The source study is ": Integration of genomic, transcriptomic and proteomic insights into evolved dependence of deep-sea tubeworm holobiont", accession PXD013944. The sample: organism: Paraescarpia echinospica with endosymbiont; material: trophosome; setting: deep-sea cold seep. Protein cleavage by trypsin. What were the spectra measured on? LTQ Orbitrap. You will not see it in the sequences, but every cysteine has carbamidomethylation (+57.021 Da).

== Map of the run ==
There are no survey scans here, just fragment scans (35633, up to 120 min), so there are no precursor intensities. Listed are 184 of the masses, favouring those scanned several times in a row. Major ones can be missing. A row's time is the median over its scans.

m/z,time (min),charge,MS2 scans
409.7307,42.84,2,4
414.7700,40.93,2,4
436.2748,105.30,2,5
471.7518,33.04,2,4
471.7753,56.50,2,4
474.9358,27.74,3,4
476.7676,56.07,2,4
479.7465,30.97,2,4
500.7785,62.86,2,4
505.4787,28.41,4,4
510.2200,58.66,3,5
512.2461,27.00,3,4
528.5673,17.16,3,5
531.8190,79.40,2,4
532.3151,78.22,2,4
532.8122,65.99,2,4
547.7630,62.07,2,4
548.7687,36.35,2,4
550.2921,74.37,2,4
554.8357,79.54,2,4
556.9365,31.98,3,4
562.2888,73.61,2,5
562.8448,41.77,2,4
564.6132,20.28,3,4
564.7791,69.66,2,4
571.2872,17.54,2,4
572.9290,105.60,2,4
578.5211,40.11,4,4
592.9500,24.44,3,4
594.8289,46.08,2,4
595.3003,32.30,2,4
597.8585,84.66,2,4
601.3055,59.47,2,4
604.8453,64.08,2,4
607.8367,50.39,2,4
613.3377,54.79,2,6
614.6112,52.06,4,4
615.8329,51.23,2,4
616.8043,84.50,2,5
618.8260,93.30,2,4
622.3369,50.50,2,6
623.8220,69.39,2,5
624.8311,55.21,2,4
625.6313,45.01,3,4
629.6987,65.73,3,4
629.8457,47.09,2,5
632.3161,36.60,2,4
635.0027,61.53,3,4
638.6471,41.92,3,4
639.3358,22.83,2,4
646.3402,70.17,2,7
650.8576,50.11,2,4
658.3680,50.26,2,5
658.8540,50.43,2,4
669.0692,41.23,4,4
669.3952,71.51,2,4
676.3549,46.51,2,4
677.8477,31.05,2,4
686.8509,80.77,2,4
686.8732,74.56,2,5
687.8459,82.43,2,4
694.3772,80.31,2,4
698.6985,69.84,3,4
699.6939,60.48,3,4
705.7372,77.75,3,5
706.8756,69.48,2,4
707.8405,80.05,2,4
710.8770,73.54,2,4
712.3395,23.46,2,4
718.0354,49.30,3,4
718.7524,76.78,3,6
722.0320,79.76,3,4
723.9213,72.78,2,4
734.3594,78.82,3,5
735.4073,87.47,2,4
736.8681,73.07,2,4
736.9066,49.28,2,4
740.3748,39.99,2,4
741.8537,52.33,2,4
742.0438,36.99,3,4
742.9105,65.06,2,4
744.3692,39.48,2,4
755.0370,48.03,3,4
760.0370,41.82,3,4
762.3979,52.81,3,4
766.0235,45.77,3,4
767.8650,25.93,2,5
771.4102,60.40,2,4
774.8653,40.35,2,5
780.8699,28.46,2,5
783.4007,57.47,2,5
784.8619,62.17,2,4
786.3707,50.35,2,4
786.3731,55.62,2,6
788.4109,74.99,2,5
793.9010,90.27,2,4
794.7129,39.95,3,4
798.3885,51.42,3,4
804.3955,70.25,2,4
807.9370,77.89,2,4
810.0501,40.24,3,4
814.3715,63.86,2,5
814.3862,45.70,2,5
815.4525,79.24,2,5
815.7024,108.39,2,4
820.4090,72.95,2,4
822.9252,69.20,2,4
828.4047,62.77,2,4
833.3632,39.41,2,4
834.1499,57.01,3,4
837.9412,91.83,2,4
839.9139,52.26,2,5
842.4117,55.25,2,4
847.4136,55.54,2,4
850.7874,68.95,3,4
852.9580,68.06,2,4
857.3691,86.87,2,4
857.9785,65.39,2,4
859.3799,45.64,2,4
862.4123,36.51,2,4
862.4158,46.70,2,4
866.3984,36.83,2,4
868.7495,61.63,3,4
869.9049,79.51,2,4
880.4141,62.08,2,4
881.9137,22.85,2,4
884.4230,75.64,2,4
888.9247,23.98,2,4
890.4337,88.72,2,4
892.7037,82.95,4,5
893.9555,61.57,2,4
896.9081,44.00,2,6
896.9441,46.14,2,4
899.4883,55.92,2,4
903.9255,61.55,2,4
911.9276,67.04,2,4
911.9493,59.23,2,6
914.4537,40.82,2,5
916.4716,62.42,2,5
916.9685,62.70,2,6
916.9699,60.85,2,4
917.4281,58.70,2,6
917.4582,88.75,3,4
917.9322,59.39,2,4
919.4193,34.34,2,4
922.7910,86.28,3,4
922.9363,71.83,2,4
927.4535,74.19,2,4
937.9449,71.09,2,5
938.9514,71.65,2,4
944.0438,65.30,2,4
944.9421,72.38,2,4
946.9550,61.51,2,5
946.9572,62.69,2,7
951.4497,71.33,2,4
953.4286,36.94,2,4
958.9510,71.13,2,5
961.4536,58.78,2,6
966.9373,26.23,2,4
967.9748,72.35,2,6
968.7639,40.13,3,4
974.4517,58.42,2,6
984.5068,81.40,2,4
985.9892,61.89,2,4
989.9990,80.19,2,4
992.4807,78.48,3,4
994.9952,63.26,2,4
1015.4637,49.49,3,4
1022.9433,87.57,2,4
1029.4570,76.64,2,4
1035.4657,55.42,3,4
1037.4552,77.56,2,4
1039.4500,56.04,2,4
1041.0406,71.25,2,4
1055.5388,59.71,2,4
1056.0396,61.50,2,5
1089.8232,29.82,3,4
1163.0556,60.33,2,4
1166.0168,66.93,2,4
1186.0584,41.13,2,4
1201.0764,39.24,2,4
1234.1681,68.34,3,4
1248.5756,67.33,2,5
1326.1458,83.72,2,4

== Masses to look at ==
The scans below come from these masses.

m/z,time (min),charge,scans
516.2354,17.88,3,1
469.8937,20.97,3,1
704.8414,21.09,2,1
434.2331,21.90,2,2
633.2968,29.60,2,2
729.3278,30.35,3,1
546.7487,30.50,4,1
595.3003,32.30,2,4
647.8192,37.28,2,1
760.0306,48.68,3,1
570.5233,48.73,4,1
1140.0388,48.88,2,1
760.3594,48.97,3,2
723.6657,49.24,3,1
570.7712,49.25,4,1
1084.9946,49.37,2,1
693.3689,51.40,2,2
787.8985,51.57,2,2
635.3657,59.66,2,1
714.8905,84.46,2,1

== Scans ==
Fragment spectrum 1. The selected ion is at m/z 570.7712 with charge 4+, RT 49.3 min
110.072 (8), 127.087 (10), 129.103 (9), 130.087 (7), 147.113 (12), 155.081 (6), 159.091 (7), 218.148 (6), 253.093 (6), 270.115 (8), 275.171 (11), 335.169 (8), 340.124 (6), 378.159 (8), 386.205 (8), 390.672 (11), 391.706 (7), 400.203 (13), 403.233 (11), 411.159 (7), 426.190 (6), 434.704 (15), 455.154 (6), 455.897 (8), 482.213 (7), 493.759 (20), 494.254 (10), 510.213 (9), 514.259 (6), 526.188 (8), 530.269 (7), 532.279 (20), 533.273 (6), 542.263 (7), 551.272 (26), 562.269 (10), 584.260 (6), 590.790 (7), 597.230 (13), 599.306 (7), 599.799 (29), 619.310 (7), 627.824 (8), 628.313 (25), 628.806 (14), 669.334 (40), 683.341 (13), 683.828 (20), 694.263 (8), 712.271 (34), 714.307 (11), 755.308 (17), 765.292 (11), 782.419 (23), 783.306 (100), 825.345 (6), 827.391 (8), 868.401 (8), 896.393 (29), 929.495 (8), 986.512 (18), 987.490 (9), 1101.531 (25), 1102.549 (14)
Putative peptide: AWDHSDALQGPN[+0.9840]GFLHEQGAK isolated at M+1 90%
Peak annotations: b7 at 783.306; y6 at 669.334; b6 at 712.271; b8 at 896.393; y11 2+ at 599.799; y10 2+ at 551.272; y12 2+ at 628.313; y10 at 1101.531; y7 at 782.419; y9 2+ at 493.759; y13-NH3 2+ at 683.828; y5 at 532.279; y9 at 986.512; a7 at 755.308; b5 at 597.230; y11 3+ at 400.203; y13-H2O 2+ at 683.341; y1 at 147.113; y3 at 275.171; y4 at 403.233; b7-H2O at 765.292; internal GP-CO at 127.087; y1-H2O at 129.103; b4 at 510.213; y8 at 929.495; y6 2+ at 335.169; b6-H2O at 694.263; imm(H) at 110.072; a8 at 868.401; y4-NH3 at 386.205; y12-H2O 2+ at 619.310; y1-NH3 at 130.087; y11-H2O 2+ at 590.790; a4 at 482.213; y10-H2O 2+ at 542.263; imm(W) at 159.091; y7 2+ at 391.706; internal DHSD at 455.154; internal DH at 253.093; y2 at 218.148; y5-H2O at 514.259; internal DHS at 340.124; internal GP at 155.081

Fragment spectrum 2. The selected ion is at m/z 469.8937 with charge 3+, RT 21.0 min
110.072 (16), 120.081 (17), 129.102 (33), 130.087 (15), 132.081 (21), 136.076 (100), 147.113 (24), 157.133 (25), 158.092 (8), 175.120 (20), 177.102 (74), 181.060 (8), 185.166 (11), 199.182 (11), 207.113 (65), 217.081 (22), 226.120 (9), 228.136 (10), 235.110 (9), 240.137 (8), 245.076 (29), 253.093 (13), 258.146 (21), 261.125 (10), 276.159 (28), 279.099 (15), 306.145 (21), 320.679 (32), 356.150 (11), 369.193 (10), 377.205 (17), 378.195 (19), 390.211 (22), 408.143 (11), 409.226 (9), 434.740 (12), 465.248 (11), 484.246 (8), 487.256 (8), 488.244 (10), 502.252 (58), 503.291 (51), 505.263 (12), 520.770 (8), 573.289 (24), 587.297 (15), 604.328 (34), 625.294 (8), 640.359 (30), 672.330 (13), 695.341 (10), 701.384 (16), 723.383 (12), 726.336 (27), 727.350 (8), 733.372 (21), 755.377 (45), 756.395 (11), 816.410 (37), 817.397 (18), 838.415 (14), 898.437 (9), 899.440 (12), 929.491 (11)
Putative peptide: AYDEIDKAPEEK 99%
Peak annotations: imm(Y) at 136.076; a2 at 207.113; y4 at 502.252; y7 at 816.410; y1-H2O at 129.102; y2 at 276.159; y5 at 573.289; y1 at 147.113; y2-H2O at 258.146; y6 at 701.384; y1-NH3 at 130.087; y10 2+ at 587.297; internal YDE at 408.143; y8 at 929.491; y8 2+ at 465.248; b2 at 235.110; y9-H2O 2+ at 520.770; y4-H2O at 484.246

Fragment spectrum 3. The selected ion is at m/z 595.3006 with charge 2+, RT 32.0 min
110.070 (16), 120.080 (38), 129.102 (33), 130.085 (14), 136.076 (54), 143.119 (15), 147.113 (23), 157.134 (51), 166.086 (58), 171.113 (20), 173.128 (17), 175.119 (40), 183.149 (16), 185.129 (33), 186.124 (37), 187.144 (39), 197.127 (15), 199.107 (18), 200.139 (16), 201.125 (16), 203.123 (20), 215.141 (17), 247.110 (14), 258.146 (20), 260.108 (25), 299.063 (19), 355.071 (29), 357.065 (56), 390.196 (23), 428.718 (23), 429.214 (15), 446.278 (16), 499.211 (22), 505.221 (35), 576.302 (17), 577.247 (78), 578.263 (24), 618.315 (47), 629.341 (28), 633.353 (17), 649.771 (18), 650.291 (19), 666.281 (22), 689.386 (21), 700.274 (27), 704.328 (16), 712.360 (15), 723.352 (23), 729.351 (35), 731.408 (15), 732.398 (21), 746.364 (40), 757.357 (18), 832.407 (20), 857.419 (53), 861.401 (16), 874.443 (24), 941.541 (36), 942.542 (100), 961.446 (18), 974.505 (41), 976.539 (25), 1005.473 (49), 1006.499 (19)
Putative peptide: ALMQQLDNEK 99%
Peak annotations: a2 at 157.134; y8 at 1005.473; y5 at 618.315; y6 at 746.364; y6-NH3 at 729.351; y4 at 505.221; b2 at 185.129; y1-H2O at 129.102; y7 at 874.443; y1 at 147.113; y3 at 390.196; y7-H2O 2+ at 428.718; y2-H2O at 258.146; y1-NH3 at 130.085

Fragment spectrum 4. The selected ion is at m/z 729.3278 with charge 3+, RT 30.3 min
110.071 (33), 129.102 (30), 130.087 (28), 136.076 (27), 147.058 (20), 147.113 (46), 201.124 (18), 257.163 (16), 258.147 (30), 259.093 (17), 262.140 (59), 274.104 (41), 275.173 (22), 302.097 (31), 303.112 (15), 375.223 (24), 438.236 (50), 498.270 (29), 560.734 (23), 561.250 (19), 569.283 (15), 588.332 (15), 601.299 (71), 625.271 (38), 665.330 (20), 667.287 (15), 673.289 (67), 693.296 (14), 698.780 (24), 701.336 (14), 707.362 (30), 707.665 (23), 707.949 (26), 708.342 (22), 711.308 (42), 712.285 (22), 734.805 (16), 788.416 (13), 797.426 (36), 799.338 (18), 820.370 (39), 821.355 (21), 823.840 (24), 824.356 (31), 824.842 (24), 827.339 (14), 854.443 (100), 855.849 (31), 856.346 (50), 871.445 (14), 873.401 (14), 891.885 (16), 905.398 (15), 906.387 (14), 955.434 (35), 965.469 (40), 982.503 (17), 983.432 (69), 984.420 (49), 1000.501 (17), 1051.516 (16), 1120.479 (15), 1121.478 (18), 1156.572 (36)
Putative peptide: TREGNDFYHEM[+15.9949]AEGGVLDK isolated at M+2 99%
Peak annotations: b8 at 983.432; b6 at 673.289; y2 at 262.140; b15 2+ isotope at 856.346; y1 at 147.113; b7 at 820.370; b10 2+ at 625.271; a8 at 955.434; imm(H) at 110.071; b15 2+ at 855.849; y1-H2O at 129.102; y1-NH3 at 130.087; imm(Y) at 136.076; b11 2+ at 698.780; y3 at 375.223; b9 2+ at 560.734; b9 isotope at 1121.478; y10-CH4SO at 1000.501; y6 at 588.332; b9 at 1120.479; b14 2+ at 827.339; y8 at 788.416

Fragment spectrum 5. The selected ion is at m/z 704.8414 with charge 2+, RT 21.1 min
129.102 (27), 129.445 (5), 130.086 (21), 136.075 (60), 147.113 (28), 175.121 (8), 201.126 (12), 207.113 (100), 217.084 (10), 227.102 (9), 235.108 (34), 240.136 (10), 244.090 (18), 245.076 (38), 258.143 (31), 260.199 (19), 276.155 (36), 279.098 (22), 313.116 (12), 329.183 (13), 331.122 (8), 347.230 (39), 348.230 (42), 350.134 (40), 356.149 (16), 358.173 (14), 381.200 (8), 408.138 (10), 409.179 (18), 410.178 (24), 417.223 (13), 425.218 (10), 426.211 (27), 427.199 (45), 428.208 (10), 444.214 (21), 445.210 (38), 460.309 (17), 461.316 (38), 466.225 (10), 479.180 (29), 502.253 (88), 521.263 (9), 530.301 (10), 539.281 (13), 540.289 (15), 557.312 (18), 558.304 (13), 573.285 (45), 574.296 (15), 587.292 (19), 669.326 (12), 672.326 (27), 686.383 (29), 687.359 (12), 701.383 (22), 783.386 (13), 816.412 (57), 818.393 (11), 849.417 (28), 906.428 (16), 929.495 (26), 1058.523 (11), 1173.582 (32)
Putative peptide: AYDEIDKAPEEK isolated at M+1 99%
Peak annotations: a2 at 207.113; y4 at 502.253; imm(Y) at 136.075; y7 at 816.412; y5 at 573.285; b3 at 350.134; internal DE at 245.076; y2 at 276.155; b2 at 235.108; y10 at 1173.582; y2-H2O at 258.143; b4 at 479.180; y1 at 147.113; y1-H2O at 129.102; y8 at 929.495; y6 at 701.383; internal YD at 279.098; y1-NH3 at 130.086; y10 2+ at 587.292; b8 at 906.428; y9 at 1058.523; internal DE-CO at 217.084; internal YDE at 408.138; y9-NH3 2+ at 521.263; internal PE at 227.102

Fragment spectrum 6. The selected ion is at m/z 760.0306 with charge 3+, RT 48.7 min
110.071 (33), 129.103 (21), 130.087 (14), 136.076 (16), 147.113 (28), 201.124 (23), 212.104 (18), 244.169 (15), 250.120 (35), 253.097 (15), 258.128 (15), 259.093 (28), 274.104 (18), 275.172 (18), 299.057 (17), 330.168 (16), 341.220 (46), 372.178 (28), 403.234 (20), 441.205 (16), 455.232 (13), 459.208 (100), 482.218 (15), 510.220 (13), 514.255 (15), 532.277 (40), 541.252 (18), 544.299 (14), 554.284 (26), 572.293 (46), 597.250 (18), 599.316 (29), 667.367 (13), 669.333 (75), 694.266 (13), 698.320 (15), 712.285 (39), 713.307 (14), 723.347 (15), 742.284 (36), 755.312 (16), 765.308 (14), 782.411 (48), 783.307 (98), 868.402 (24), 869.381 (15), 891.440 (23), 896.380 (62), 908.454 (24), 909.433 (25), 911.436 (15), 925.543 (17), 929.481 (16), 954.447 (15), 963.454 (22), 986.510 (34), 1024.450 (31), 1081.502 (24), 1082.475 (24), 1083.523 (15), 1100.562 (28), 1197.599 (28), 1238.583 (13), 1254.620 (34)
Putative peptide: AWDHSDALQGPNGFLHEQGAK 99%
Peak annotations: b7 at 783.307; y6 at 669.333; b8 at 896.380; y7 at 782.411; y5 at 532.277; y12 at 1254.620; y9 at 986.510; imm(H) at 110.071; b9 at 1024.450; y10 at 1100.562; y11 at 1197.599; y1 at 147.113; a8 at 868.402; y2-NH3 at 201.124; y1-H2O at 129.103; y4 at 403.234; b5 at 597.250; internal SDA at 274.104; internal PN at 212.104; y3 at 275.172; y8 at 929.481; a7 at 755.312; y5-H2O at 514.255; b2 at 258.128; y10-NH3 at 1083.523; y1-NH3 at 130.087; b7-H2O at 765.308; b6-H2O at 694.266

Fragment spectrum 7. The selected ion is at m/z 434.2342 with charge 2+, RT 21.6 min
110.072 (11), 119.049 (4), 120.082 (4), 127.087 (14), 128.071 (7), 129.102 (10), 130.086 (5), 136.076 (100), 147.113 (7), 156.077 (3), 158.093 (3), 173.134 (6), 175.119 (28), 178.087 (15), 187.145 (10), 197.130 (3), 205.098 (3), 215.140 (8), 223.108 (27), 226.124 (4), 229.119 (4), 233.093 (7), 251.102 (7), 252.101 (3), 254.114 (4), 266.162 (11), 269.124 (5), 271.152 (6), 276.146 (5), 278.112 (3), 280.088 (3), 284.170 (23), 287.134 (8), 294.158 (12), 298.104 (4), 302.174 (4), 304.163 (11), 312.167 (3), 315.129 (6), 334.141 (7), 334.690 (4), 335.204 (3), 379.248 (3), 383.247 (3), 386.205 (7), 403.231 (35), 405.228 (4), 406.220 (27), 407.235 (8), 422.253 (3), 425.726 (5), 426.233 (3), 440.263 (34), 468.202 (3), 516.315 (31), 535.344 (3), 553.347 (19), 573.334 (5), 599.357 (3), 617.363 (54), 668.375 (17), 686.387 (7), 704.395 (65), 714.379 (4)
Putative peptide: YSTLVER 99%
Peak annotations: imm(Y) at 136.076; y6 at 704.395; y5 at 617.363; y3 at 403.231; y4 at 516.315; y1 at 175.119; a2 at 223.108; y2 at 304.163; internal TL-CO at 187.145; y2-NH3 at 287.134; internal TL at 215.140; b2-H2O at 233.093; y3-NH3 at 386.205; b3-H2O at 334.141; b2 at 251.102; y6-H2O at 686.387; internal VE at 229.119; internal STL at 302.174; internal TL-H2O at 197.130; y1-NH3 at 158.093; y5-H2O at 599.357

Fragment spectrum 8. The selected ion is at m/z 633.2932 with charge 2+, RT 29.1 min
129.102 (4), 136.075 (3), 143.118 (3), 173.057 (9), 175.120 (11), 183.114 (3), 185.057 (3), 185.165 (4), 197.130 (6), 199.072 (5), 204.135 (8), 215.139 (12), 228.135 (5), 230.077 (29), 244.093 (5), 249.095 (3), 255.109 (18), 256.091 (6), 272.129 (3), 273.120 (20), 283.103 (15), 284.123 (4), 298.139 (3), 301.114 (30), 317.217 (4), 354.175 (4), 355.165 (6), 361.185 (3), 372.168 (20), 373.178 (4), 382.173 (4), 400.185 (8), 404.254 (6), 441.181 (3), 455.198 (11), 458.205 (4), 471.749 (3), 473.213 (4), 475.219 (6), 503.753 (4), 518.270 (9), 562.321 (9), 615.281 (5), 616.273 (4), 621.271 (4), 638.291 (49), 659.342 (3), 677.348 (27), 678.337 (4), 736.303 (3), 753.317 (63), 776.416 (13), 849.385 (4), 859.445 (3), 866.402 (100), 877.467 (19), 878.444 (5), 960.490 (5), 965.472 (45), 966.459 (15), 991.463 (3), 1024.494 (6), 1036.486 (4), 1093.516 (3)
Putative peptide: unidentified

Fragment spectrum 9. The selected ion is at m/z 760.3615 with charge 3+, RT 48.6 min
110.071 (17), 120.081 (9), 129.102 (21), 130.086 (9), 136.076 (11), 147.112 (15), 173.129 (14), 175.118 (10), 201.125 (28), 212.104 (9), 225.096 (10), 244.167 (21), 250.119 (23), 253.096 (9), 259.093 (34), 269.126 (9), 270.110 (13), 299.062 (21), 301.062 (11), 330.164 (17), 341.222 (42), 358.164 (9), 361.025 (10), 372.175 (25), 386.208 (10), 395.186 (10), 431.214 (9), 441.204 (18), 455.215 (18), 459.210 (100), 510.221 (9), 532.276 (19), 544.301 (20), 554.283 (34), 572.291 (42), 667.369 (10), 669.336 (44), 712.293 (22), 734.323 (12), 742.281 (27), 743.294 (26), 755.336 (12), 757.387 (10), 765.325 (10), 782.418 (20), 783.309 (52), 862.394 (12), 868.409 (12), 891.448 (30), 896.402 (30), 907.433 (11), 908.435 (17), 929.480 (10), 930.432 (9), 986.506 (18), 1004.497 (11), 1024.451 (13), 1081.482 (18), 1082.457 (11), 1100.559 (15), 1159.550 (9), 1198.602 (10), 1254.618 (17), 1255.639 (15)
Putative peptide: AWDHSDALQGPNGFLHEQGAK isolated at M+1 95%
Peak annotations: b7 at 783.309; y6 at 669.336; b8 at 896.402; y2-NH3 at 201.125; y1-H2O at 129.102; y7 at 782.418; y5 at 532.276; y9 at 986.506; b10 at 1081.482; imm(H) at 110.071; y12 at 1254.618; y10 at 1100.559; y1 at 147.112; b9 at 1024.451; y4-NH3 at 386.208; y8 at 929.480; y1-NH3 at 130.086; imm(F) at 120.081; internal GPN at 269.126

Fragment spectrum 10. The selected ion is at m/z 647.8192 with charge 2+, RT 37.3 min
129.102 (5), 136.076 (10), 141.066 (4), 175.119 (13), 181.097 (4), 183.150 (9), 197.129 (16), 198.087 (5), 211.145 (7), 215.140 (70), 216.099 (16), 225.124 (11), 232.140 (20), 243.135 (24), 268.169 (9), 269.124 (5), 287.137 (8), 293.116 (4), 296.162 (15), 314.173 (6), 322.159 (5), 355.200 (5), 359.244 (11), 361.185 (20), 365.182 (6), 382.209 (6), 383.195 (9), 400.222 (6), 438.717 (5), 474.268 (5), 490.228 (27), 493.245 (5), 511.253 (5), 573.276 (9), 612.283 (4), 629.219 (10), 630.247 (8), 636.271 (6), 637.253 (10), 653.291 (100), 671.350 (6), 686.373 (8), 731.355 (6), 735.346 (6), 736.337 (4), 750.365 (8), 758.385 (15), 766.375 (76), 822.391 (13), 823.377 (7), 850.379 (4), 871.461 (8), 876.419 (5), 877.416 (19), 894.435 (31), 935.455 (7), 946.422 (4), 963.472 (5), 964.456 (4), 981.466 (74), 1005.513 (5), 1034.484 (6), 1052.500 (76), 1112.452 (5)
Putative peptide: ELASQIYEEGR 99%
Peak annotations: y5 at 653.291; y6 at 766.375; y9 at 1052.500; y8 at 981.466; a2 at 215.140; y7 at 894.435; y4 at 490.228; b2 at 243.135; y3 at 361.185; y2 at 232.140; y7-NH3 at 877.416; internal SQ at 216.099; b3-H2O at 296.162; y1 at 175.119; b2-H2O at 225.124; imm(Y) at 136.076; b4-H2O at 383.195; internal ASQ at 287.137; internal LASQ at 400.222; b3 at 314.173; y9-H2O at 1034.484; b5-H2O at 511.253; internal ASQ-H2O at 269.124; internal SQ-H2O at 198.087; y7-H2O 2+ at 438.717; y7-H2O at 876.419; internal YE at 293.116

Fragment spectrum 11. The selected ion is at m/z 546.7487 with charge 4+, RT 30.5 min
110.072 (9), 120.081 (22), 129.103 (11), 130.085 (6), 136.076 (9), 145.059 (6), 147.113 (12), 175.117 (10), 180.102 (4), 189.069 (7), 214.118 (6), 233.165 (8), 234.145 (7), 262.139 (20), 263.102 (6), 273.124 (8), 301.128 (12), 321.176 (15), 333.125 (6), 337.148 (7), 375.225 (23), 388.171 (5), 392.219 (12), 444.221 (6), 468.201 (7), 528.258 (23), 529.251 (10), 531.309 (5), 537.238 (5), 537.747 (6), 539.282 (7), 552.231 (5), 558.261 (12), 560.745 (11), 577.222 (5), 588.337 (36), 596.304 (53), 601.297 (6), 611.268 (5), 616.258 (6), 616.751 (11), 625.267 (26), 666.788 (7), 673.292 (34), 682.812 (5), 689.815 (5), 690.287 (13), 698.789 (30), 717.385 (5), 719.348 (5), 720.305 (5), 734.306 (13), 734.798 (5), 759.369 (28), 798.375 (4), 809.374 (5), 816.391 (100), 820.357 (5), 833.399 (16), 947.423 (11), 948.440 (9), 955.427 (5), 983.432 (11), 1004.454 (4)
Putative peptide: TREGNDFYHEM[+15.9949]AEGGVLDK 99%
Peak annotations: y6 at 588.337; b6 at 673.292; b11 2+ at 698.789; b10 2+ at 625.267; y3 at 375.225; imm(F) at 120.081; y2 at 262.139; b12 2+ at 734.306; y1 at 147.113; b5 at 558.261; internal YH at 301.128; b10-NH3 2+ at 616.751; b8 at 983.432; b9 2+ at 560.745; y1-H2O at 129.103; imm(H) at 110.072; imm(Y) at 136.076; b6 2+ at 337.148; b4 at 444.221; internal GGV at 214.118; b10-H2O 2+ at 616.258; y1-NH3 at 130.085; internal DF at 263.102; a8 at 955.427; y12 2+ at 682.812; y5 at 531.309; b7 at 820.357; b9-NH3 2+ at 552.231; y7 at 717.385

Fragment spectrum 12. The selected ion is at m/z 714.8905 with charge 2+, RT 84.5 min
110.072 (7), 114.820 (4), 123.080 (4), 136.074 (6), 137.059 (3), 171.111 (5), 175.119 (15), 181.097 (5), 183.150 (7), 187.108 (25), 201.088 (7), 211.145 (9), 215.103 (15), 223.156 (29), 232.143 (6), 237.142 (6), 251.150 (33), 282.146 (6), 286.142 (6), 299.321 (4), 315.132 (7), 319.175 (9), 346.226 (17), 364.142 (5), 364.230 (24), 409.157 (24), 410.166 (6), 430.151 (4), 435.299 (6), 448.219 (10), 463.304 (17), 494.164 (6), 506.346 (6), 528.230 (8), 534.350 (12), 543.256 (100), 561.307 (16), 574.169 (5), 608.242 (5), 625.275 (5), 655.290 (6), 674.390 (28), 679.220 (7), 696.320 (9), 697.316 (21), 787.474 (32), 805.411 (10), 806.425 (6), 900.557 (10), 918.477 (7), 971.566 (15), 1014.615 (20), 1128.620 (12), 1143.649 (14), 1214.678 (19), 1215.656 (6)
Putative peptide: DVAENLLLLESGR 99%
Peak annotations: y7 at 787.474; y6 at 674.390; a2 at 187.108; y9 at 1014.615; y11 at 1214.678; y5 at 561.307; b2 at 215.103; y1 at 175.119; y10 at 1143.649; y4 at 448.219; y8 at 900.557; y3 at 319.175; internal AEN at 315.132; b3 at 286.142; y2 at 232.143

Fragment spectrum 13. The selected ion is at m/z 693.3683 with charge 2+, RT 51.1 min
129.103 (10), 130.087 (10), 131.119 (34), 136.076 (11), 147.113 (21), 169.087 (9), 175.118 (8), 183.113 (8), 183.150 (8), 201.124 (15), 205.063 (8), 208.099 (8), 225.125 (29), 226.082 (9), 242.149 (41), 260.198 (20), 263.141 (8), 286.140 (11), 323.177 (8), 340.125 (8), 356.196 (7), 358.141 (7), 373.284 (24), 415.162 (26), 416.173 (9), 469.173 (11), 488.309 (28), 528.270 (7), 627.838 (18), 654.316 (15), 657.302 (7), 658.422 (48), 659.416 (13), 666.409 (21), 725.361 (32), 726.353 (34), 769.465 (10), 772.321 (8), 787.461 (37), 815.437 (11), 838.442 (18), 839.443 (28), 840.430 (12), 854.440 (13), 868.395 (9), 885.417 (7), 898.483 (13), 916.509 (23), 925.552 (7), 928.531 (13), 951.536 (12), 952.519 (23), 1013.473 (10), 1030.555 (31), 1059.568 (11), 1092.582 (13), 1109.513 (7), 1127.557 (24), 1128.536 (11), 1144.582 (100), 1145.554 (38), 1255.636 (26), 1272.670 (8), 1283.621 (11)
Putative peptide: IQNNEEGLDLLK 99%
Peak annotations: y10 at 1144.582; y6 at 658.422; b2 at 242.149; y7 at 787.461; y9 at 1030.555; b2-NH3 at 225.125; y4 at 488.309; y11-NH3 at 1255.636; y3 at 373.284; y10-NH3 at 1127.557; y8 at 916.509; y1 at 147.113; y2 at 260.198; y8-H2O at 898.483; internal GLD at 286.140; y1-H2O at 129.103; y7-H2O at 769.465; b9 at 1013.473; y1-NH3 at 130.087; y11 at 1272.670; b10-NH3 at 1109.513; b3 at 356.196

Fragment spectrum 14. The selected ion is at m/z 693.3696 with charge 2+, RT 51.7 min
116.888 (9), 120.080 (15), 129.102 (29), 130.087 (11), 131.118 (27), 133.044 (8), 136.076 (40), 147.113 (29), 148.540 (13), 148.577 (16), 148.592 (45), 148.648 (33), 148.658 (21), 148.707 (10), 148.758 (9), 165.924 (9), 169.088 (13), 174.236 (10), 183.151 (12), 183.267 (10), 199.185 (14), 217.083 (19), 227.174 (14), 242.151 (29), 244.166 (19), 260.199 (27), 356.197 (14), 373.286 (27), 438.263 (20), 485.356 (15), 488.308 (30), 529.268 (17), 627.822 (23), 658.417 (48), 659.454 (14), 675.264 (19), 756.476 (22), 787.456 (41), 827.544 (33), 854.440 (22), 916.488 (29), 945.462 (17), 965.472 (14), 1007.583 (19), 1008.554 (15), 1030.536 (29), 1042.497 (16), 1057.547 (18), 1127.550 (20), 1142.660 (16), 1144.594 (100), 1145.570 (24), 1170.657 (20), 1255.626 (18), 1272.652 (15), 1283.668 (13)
Same precursor as scan 13. Shared peaks include scan 13's y3, y4, y6, y7, y8, y9, y10 and y11.
Putative peptide: IQNNEEGLDLLK 99%
Peak annotations: y10 at 1144.594; y6 at 658.417; y7 at 787.456; y4 at 488.308; y1-H2O at 129.102; y8 at 916.488; y1 at 147.113; y9 at 1030.536; b2 at 242.151; y3 at 373.286; y2 at 260.199; y11-H2O 2+ at 627.822; y10-NH3 at 1127.550; y11-NH3 at 1255.626; y11 at 1272.652; b3 at 356.197; y1-NH3 at 130.087

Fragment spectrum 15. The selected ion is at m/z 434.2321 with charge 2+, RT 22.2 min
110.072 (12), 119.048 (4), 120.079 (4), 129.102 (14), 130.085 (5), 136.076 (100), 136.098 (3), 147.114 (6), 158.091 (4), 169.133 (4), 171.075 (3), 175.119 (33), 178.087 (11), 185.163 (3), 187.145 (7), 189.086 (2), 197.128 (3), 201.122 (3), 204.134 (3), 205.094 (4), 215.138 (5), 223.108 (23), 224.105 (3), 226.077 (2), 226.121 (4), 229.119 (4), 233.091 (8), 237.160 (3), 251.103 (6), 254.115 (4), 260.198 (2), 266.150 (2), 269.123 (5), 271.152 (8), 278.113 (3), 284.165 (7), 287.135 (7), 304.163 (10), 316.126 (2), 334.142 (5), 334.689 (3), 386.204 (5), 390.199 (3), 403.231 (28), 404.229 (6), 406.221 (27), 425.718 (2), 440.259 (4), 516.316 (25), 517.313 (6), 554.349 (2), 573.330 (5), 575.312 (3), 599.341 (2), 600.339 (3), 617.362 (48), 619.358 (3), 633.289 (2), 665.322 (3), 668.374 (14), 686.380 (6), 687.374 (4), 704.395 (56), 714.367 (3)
The same precursor as scan 7. The peaks in common include that scan's b2, y1, y2, y3, y4, y5 and y6.
Putative peptide: YSTLVER 99%
Peak annotations: imm(Y) at 136.076; y6 at 704.395; y5 at 617.362; y1 at 175.119; y3 at 403.231; y4 at 516.316; a2 at 223.108; y2 at 304.163; b2-H2O at 233.091; y2-NH3 at 287.135; internal TL-CO at 187.145; y6-H2O at 686.380; b2 at 251.103; b3-H2O at 334.142; y3-NH3 at 386.204; internal TL at 215.138; y6-NH3 at 687.374; internal VE at 229.119; y1-NH3 at 158.091; internal TL-H2O at 197.128; internal ST-H2O at 171.075; y5-NH3 at 600.339; internal ST at 189.086; p-NH3 2+ at 425.718

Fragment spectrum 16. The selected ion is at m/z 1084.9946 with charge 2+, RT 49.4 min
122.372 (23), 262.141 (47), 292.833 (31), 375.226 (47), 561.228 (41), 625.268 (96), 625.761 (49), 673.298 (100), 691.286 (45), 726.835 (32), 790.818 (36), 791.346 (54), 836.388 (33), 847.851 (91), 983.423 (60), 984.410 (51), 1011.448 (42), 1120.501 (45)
Putative peptide: TREGNDFYHEMAEGGVLDK isolated at M+1 99%
Peak annotations: b6 at 673.298; b10 2+ at 625.268; b15 2+ at 847.851; b8 at 983.423; y2 at 262.141; y3 at 375.226; b9 at 1120.501; b18 2+ at 1011.448; b13 2+ at 790.818

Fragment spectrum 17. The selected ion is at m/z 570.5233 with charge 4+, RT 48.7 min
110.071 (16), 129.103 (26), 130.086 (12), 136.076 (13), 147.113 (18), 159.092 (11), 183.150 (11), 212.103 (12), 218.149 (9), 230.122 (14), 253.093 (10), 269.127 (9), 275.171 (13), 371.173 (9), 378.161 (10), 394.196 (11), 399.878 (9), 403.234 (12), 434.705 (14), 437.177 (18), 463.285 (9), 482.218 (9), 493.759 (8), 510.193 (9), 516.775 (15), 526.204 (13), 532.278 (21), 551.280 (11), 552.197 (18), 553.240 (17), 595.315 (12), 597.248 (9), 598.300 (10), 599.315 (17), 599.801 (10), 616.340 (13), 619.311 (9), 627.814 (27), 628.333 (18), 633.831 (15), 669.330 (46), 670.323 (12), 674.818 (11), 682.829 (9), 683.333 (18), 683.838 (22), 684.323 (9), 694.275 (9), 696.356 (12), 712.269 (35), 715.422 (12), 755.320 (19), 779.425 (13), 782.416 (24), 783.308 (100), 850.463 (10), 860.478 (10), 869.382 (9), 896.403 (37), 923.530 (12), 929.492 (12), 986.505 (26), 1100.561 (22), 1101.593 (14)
Putative peptide: AWDHSDALQGPNGFLHEQGAK isolated at M+1 98%
Peak annotations: b7 at 783.308; y6 at 669.330; b8 at 896.403; b6 at 712.269; y12 2+ at 627.814; y1-H2O at 129.103; y9 at 986.505; y7 at 782.416; y13-NH3 2+ isotope at 683.838; y10 at 1100.561; y5 at 532.278; y13-NH3 2+ at 683.333; y1 at 147.113; y11 2+ at 599.315; imm(H) at 110.071; y3 at 275.171; internal WDHS at 526.204; y4 at 403.234; y8 at 929.492; internal PN at 212.103; y1-NH3 at 130.086; imm(W) at 159.092; internal DH at 253.093; y12-NH3 2+ at 619.311; y13-H2O 2+ at 682.829; y11 3+ at 399.878; internal GPN at 269.127; y2 at 218.149; b5 at 597.248; y9 2+ at 493.759

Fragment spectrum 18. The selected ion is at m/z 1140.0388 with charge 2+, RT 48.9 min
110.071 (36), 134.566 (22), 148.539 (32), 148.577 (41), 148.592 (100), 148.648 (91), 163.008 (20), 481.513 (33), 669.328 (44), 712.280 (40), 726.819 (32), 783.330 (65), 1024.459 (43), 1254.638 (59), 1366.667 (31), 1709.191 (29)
Putative peptide: AWDHSDALQGPNGFLHEQGAK isolated at M+1 60%; another sequence or form 40%
Peak annotations: y12 at 1254.638; y6 at 669.328; b9 at 1024.459; b6 at 712.280; imm(H) at 110.071

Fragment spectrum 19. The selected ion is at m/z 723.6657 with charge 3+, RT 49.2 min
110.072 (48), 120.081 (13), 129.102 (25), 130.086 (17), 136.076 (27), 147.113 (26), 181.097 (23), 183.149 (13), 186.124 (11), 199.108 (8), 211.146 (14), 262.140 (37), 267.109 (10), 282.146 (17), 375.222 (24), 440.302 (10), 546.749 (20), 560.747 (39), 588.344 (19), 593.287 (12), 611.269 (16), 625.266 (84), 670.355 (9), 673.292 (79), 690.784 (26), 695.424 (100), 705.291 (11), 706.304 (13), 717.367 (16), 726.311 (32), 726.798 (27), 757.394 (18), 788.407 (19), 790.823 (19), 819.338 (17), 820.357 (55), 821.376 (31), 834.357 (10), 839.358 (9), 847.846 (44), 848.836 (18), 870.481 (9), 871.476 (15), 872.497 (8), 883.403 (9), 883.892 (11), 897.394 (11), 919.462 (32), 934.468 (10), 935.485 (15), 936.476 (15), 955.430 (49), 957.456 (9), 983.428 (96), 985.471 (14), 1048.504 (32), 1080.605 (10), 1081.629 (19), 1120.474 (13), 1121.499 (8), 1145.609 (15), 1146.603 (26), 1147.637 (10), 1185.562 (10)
Putative peptide: TREGNDFYHEMAEGGVLDK isolated at M+1 99%
Peak annotations: b8 at 983.428; b10 2+ at 625.266; b6 at 673.292; b7 at 820.357; a8 at 955.430; imm(H) at 110.072; b15 2+ at 847.846; b9 2+ at 560.747; y2 at 262.140; b12 2+ at 726.311; y9 at 919.462; y10 at 1048.504; imm(Y) at 136.076; y1 at 147.113; b11 2+ at 690.784; y1-H2O at 129.102; y3 at 375.222; b13 2+ at 790.823; y6 at 588.344; y8 at 788.407; y1-NH3 at 130.086; b14 2+ at 819.338; y7 at 717.367; b9 at 1120.474; imm(F) at 120.081; y11 2+ at 593.287; b16 2+ at 897.394; internal HE at 267.109; y11 at 1185.562

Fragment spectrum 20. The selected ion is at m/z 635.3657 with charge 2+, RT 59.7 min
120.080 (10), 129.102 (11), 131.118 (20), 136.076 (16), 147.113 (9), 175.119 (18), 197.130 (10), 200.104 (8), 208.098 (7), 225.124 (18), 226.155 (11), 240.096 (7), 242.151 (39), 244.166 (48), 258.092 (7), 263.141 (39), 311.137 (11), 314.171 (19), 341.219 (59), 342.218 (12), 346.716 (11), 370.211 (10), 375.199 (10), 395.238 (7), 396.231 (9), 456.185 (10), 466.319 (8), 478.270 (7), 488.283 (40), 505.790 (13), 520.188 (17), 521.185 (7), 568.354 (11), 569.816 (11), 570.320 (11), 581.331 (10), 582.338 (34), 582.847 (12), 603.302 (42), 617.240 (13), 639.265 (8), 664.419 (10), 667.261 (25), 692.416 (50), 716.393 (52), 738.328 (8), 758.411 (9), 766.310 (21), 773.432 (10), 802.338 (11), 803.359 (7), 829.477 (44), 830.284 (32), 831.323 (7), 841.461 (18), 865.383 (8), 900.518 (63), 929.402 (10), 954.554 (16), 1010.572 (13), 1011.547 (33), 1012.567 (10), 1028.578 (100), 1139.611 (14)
Putative peptide: LQQALLDLAER 99%
Peak annotations: y9 at 1028.578; y8 at 900.518; y6 at 716.393; y7 at 829.477; y5 at 603.302; y4 at 488.283; b2 at 242.151; y9-NH3 at 1011.547; internal LAE at 314.171; b2-NH3 at 225.124; y1 at 175.119; y10-NH3 at 1139.611; y9-H2O 2+ at 505.790; y9-H2O at 1010.572; a3 at 342.218; y10-H2O 2+ isotope at 570.320; y10-H2O 2+ at 569.816; b3 at 370.211; y3 at 375.199; internal QA at 200.104

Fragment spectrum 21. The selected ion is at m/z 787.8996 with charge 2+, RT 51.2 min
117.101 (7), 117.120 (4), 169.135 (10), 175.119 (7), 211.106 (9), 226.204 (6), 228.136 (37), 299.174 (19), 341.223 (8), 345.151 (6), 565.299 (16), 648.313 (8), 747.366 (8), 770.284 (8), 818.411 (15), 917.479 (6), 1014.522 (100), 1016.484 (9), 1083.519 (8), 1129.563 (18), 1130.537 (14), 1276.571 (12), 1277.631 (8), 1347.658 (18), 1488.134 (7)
Putative peptide: VQAFDPVAVEESQR 99%
Peak annotations: y9 at 1014.522; b2 at 228.136; b3 at 299.174; y10 at 1129.563; y12 at 1347.658; y7 at 818.411; b2-NH3 at 211.106; y6 at 747.366; y1 at 175.119; y8 at 917.479

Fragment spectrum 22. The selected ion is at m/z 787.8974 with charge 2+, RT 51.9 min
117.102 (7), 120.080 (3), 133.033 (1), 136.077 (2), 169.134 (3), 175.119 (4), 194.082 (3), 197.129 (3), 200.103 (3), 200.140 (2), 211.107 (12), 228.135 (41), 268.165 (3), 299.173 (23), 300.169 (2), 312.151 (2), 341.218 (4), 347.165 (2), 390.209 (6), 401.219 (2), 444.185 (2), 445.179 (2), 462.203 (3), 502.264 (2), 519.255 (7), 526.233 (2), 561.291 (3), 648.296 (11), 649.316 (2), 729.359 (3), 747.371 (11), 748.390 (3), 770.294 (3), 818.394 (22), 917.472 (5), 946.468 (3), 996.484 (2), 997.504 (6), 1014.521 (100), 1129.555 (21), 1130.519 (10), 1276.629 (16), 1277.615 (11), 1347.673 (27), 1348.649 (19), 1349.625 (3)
The same precursor as scan 21. Recurring here: scan 21's b3, y1, y6, y7, y8, y9, y10 and y12.
Putative peptide: VQAFDPVAVEESQR 99%
Peak annotations: y9 at 1014.521; b2 at 228.135; y12 at 1347.673; b3 at 299.173; y7 at 818.394; y10 at 1129.555; y11 at 1276.629; b2-NH3 at 211.107; y5 at 648.296; y6 at 747.371; y4 at 519.255; y3 at 390.209; y9-NH3 at 997.504; y8 at 917.472; y1 at 175.119; internal PVA at 268.165; internal PV-CO at 169.134; y6-H2O at 729.359; internal QA at 200.103; internal PV at 197.129; internal QAFD at 462.203; imm(F) at 120.080; a2 at 200.140

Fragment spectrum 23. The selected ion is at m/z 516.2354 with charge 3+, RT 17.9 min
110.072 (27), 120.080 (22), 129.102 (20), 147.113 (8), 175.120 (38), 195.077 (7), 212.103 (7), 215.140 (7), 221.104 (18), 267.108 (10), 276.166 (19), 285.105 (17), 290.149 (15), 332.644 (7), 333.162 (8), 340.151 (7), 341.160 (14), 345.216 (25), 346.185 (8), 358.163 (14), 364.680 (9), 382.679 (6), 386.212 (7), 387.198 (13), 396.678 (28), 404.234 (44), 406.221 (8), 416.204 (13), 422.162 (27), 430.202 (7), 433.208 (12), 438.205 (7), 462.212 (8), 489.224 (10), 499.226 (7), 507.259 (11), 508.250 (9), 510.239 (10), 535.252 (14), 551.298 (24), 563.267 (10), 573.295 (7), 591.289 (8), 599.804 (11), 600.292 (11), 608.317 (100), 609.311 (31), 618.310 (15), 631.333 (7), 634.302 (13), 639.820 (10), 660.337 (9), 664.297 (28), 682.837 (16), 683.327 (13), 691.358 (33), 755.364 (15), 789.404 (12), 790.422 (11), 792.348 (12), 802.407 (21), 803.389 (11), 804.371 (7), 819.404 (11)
Putative peptide: M[+15.9949]HHLEQM[+15.9949]GFQTR 98%
Peak annotations: y5 at 608.317; y1 at 175.120; y6-CH4SO at 691.358; b6 2+ at 396.678; b5 at 664.297; imm(H) at 110.072; b3 at 422.162; y4 at 551.298; imm(F) at 120.080; y2 at 276.166; b2-CH4SO at 221.104; b2 at 285.105; y6 at 755.364; b3-CH4SO at 358.163; b4 at 535.252; y3-NH3 at 387.198; y7-H2O 2+ at 433.208; b6 at 792.348; b5-CH4SO at 600.292; y9 2+ at 563.267; p-H2O 3+ at 510.239; internal HLEQ at 508.250; y5-NH3 at 591.289; y3-H2O at 386.212; b5 2+ at 332.644

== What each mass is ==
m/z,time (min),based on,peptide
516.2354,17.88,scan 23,M[+15.9949]HHLEQM[+15.9949]GFQTR
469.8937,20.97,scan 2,AYDEIDKAPEEK
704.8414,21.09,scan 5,AYDEIDKAPEEK isolated at M+1
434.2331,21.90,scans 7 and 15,YSTLVER
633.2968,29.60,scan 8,not assigned
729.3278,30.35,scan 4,TREGNDFYHEM[+15.9949]AEGGVLDK isolated at M+2
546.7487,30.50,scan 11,TREGNDFYHEM[+15.9949]AEGGVLDK
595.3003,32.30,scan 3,ALMQQLDNEK
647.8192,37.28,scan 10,ELASQIYEEGR
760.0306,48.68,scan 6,AWDHSDALQGPNGFLHEQGAK
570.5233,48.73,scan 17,AWDHSDALQGPNGFLHEQGAK isolated at M+1
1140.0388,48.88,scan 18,AWDHSDALQGPNGFLHEQGAK isolated at M+1 (uncertain)
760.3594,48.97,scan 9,AWDHSDALQGPNGFLHEQGAK isolated at M+1
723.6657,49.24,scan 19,TREGNDFYHEMAEGGVLDK isolated at M+1
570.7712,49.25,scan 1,AWDHSDALQGPN[+0.9840]GFLHEQGAK isolated at M+1
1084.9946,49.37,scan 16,TREGNDFYHEMAEGGVLDK isolated at M+1
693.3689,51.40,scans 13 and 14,IQNNEEGLDLLK
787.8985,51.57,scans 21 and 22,VQAFDPVAVEESQR
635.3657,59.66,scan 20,LQQALLDLAER
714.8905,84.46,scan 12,DVAENLLLLESGR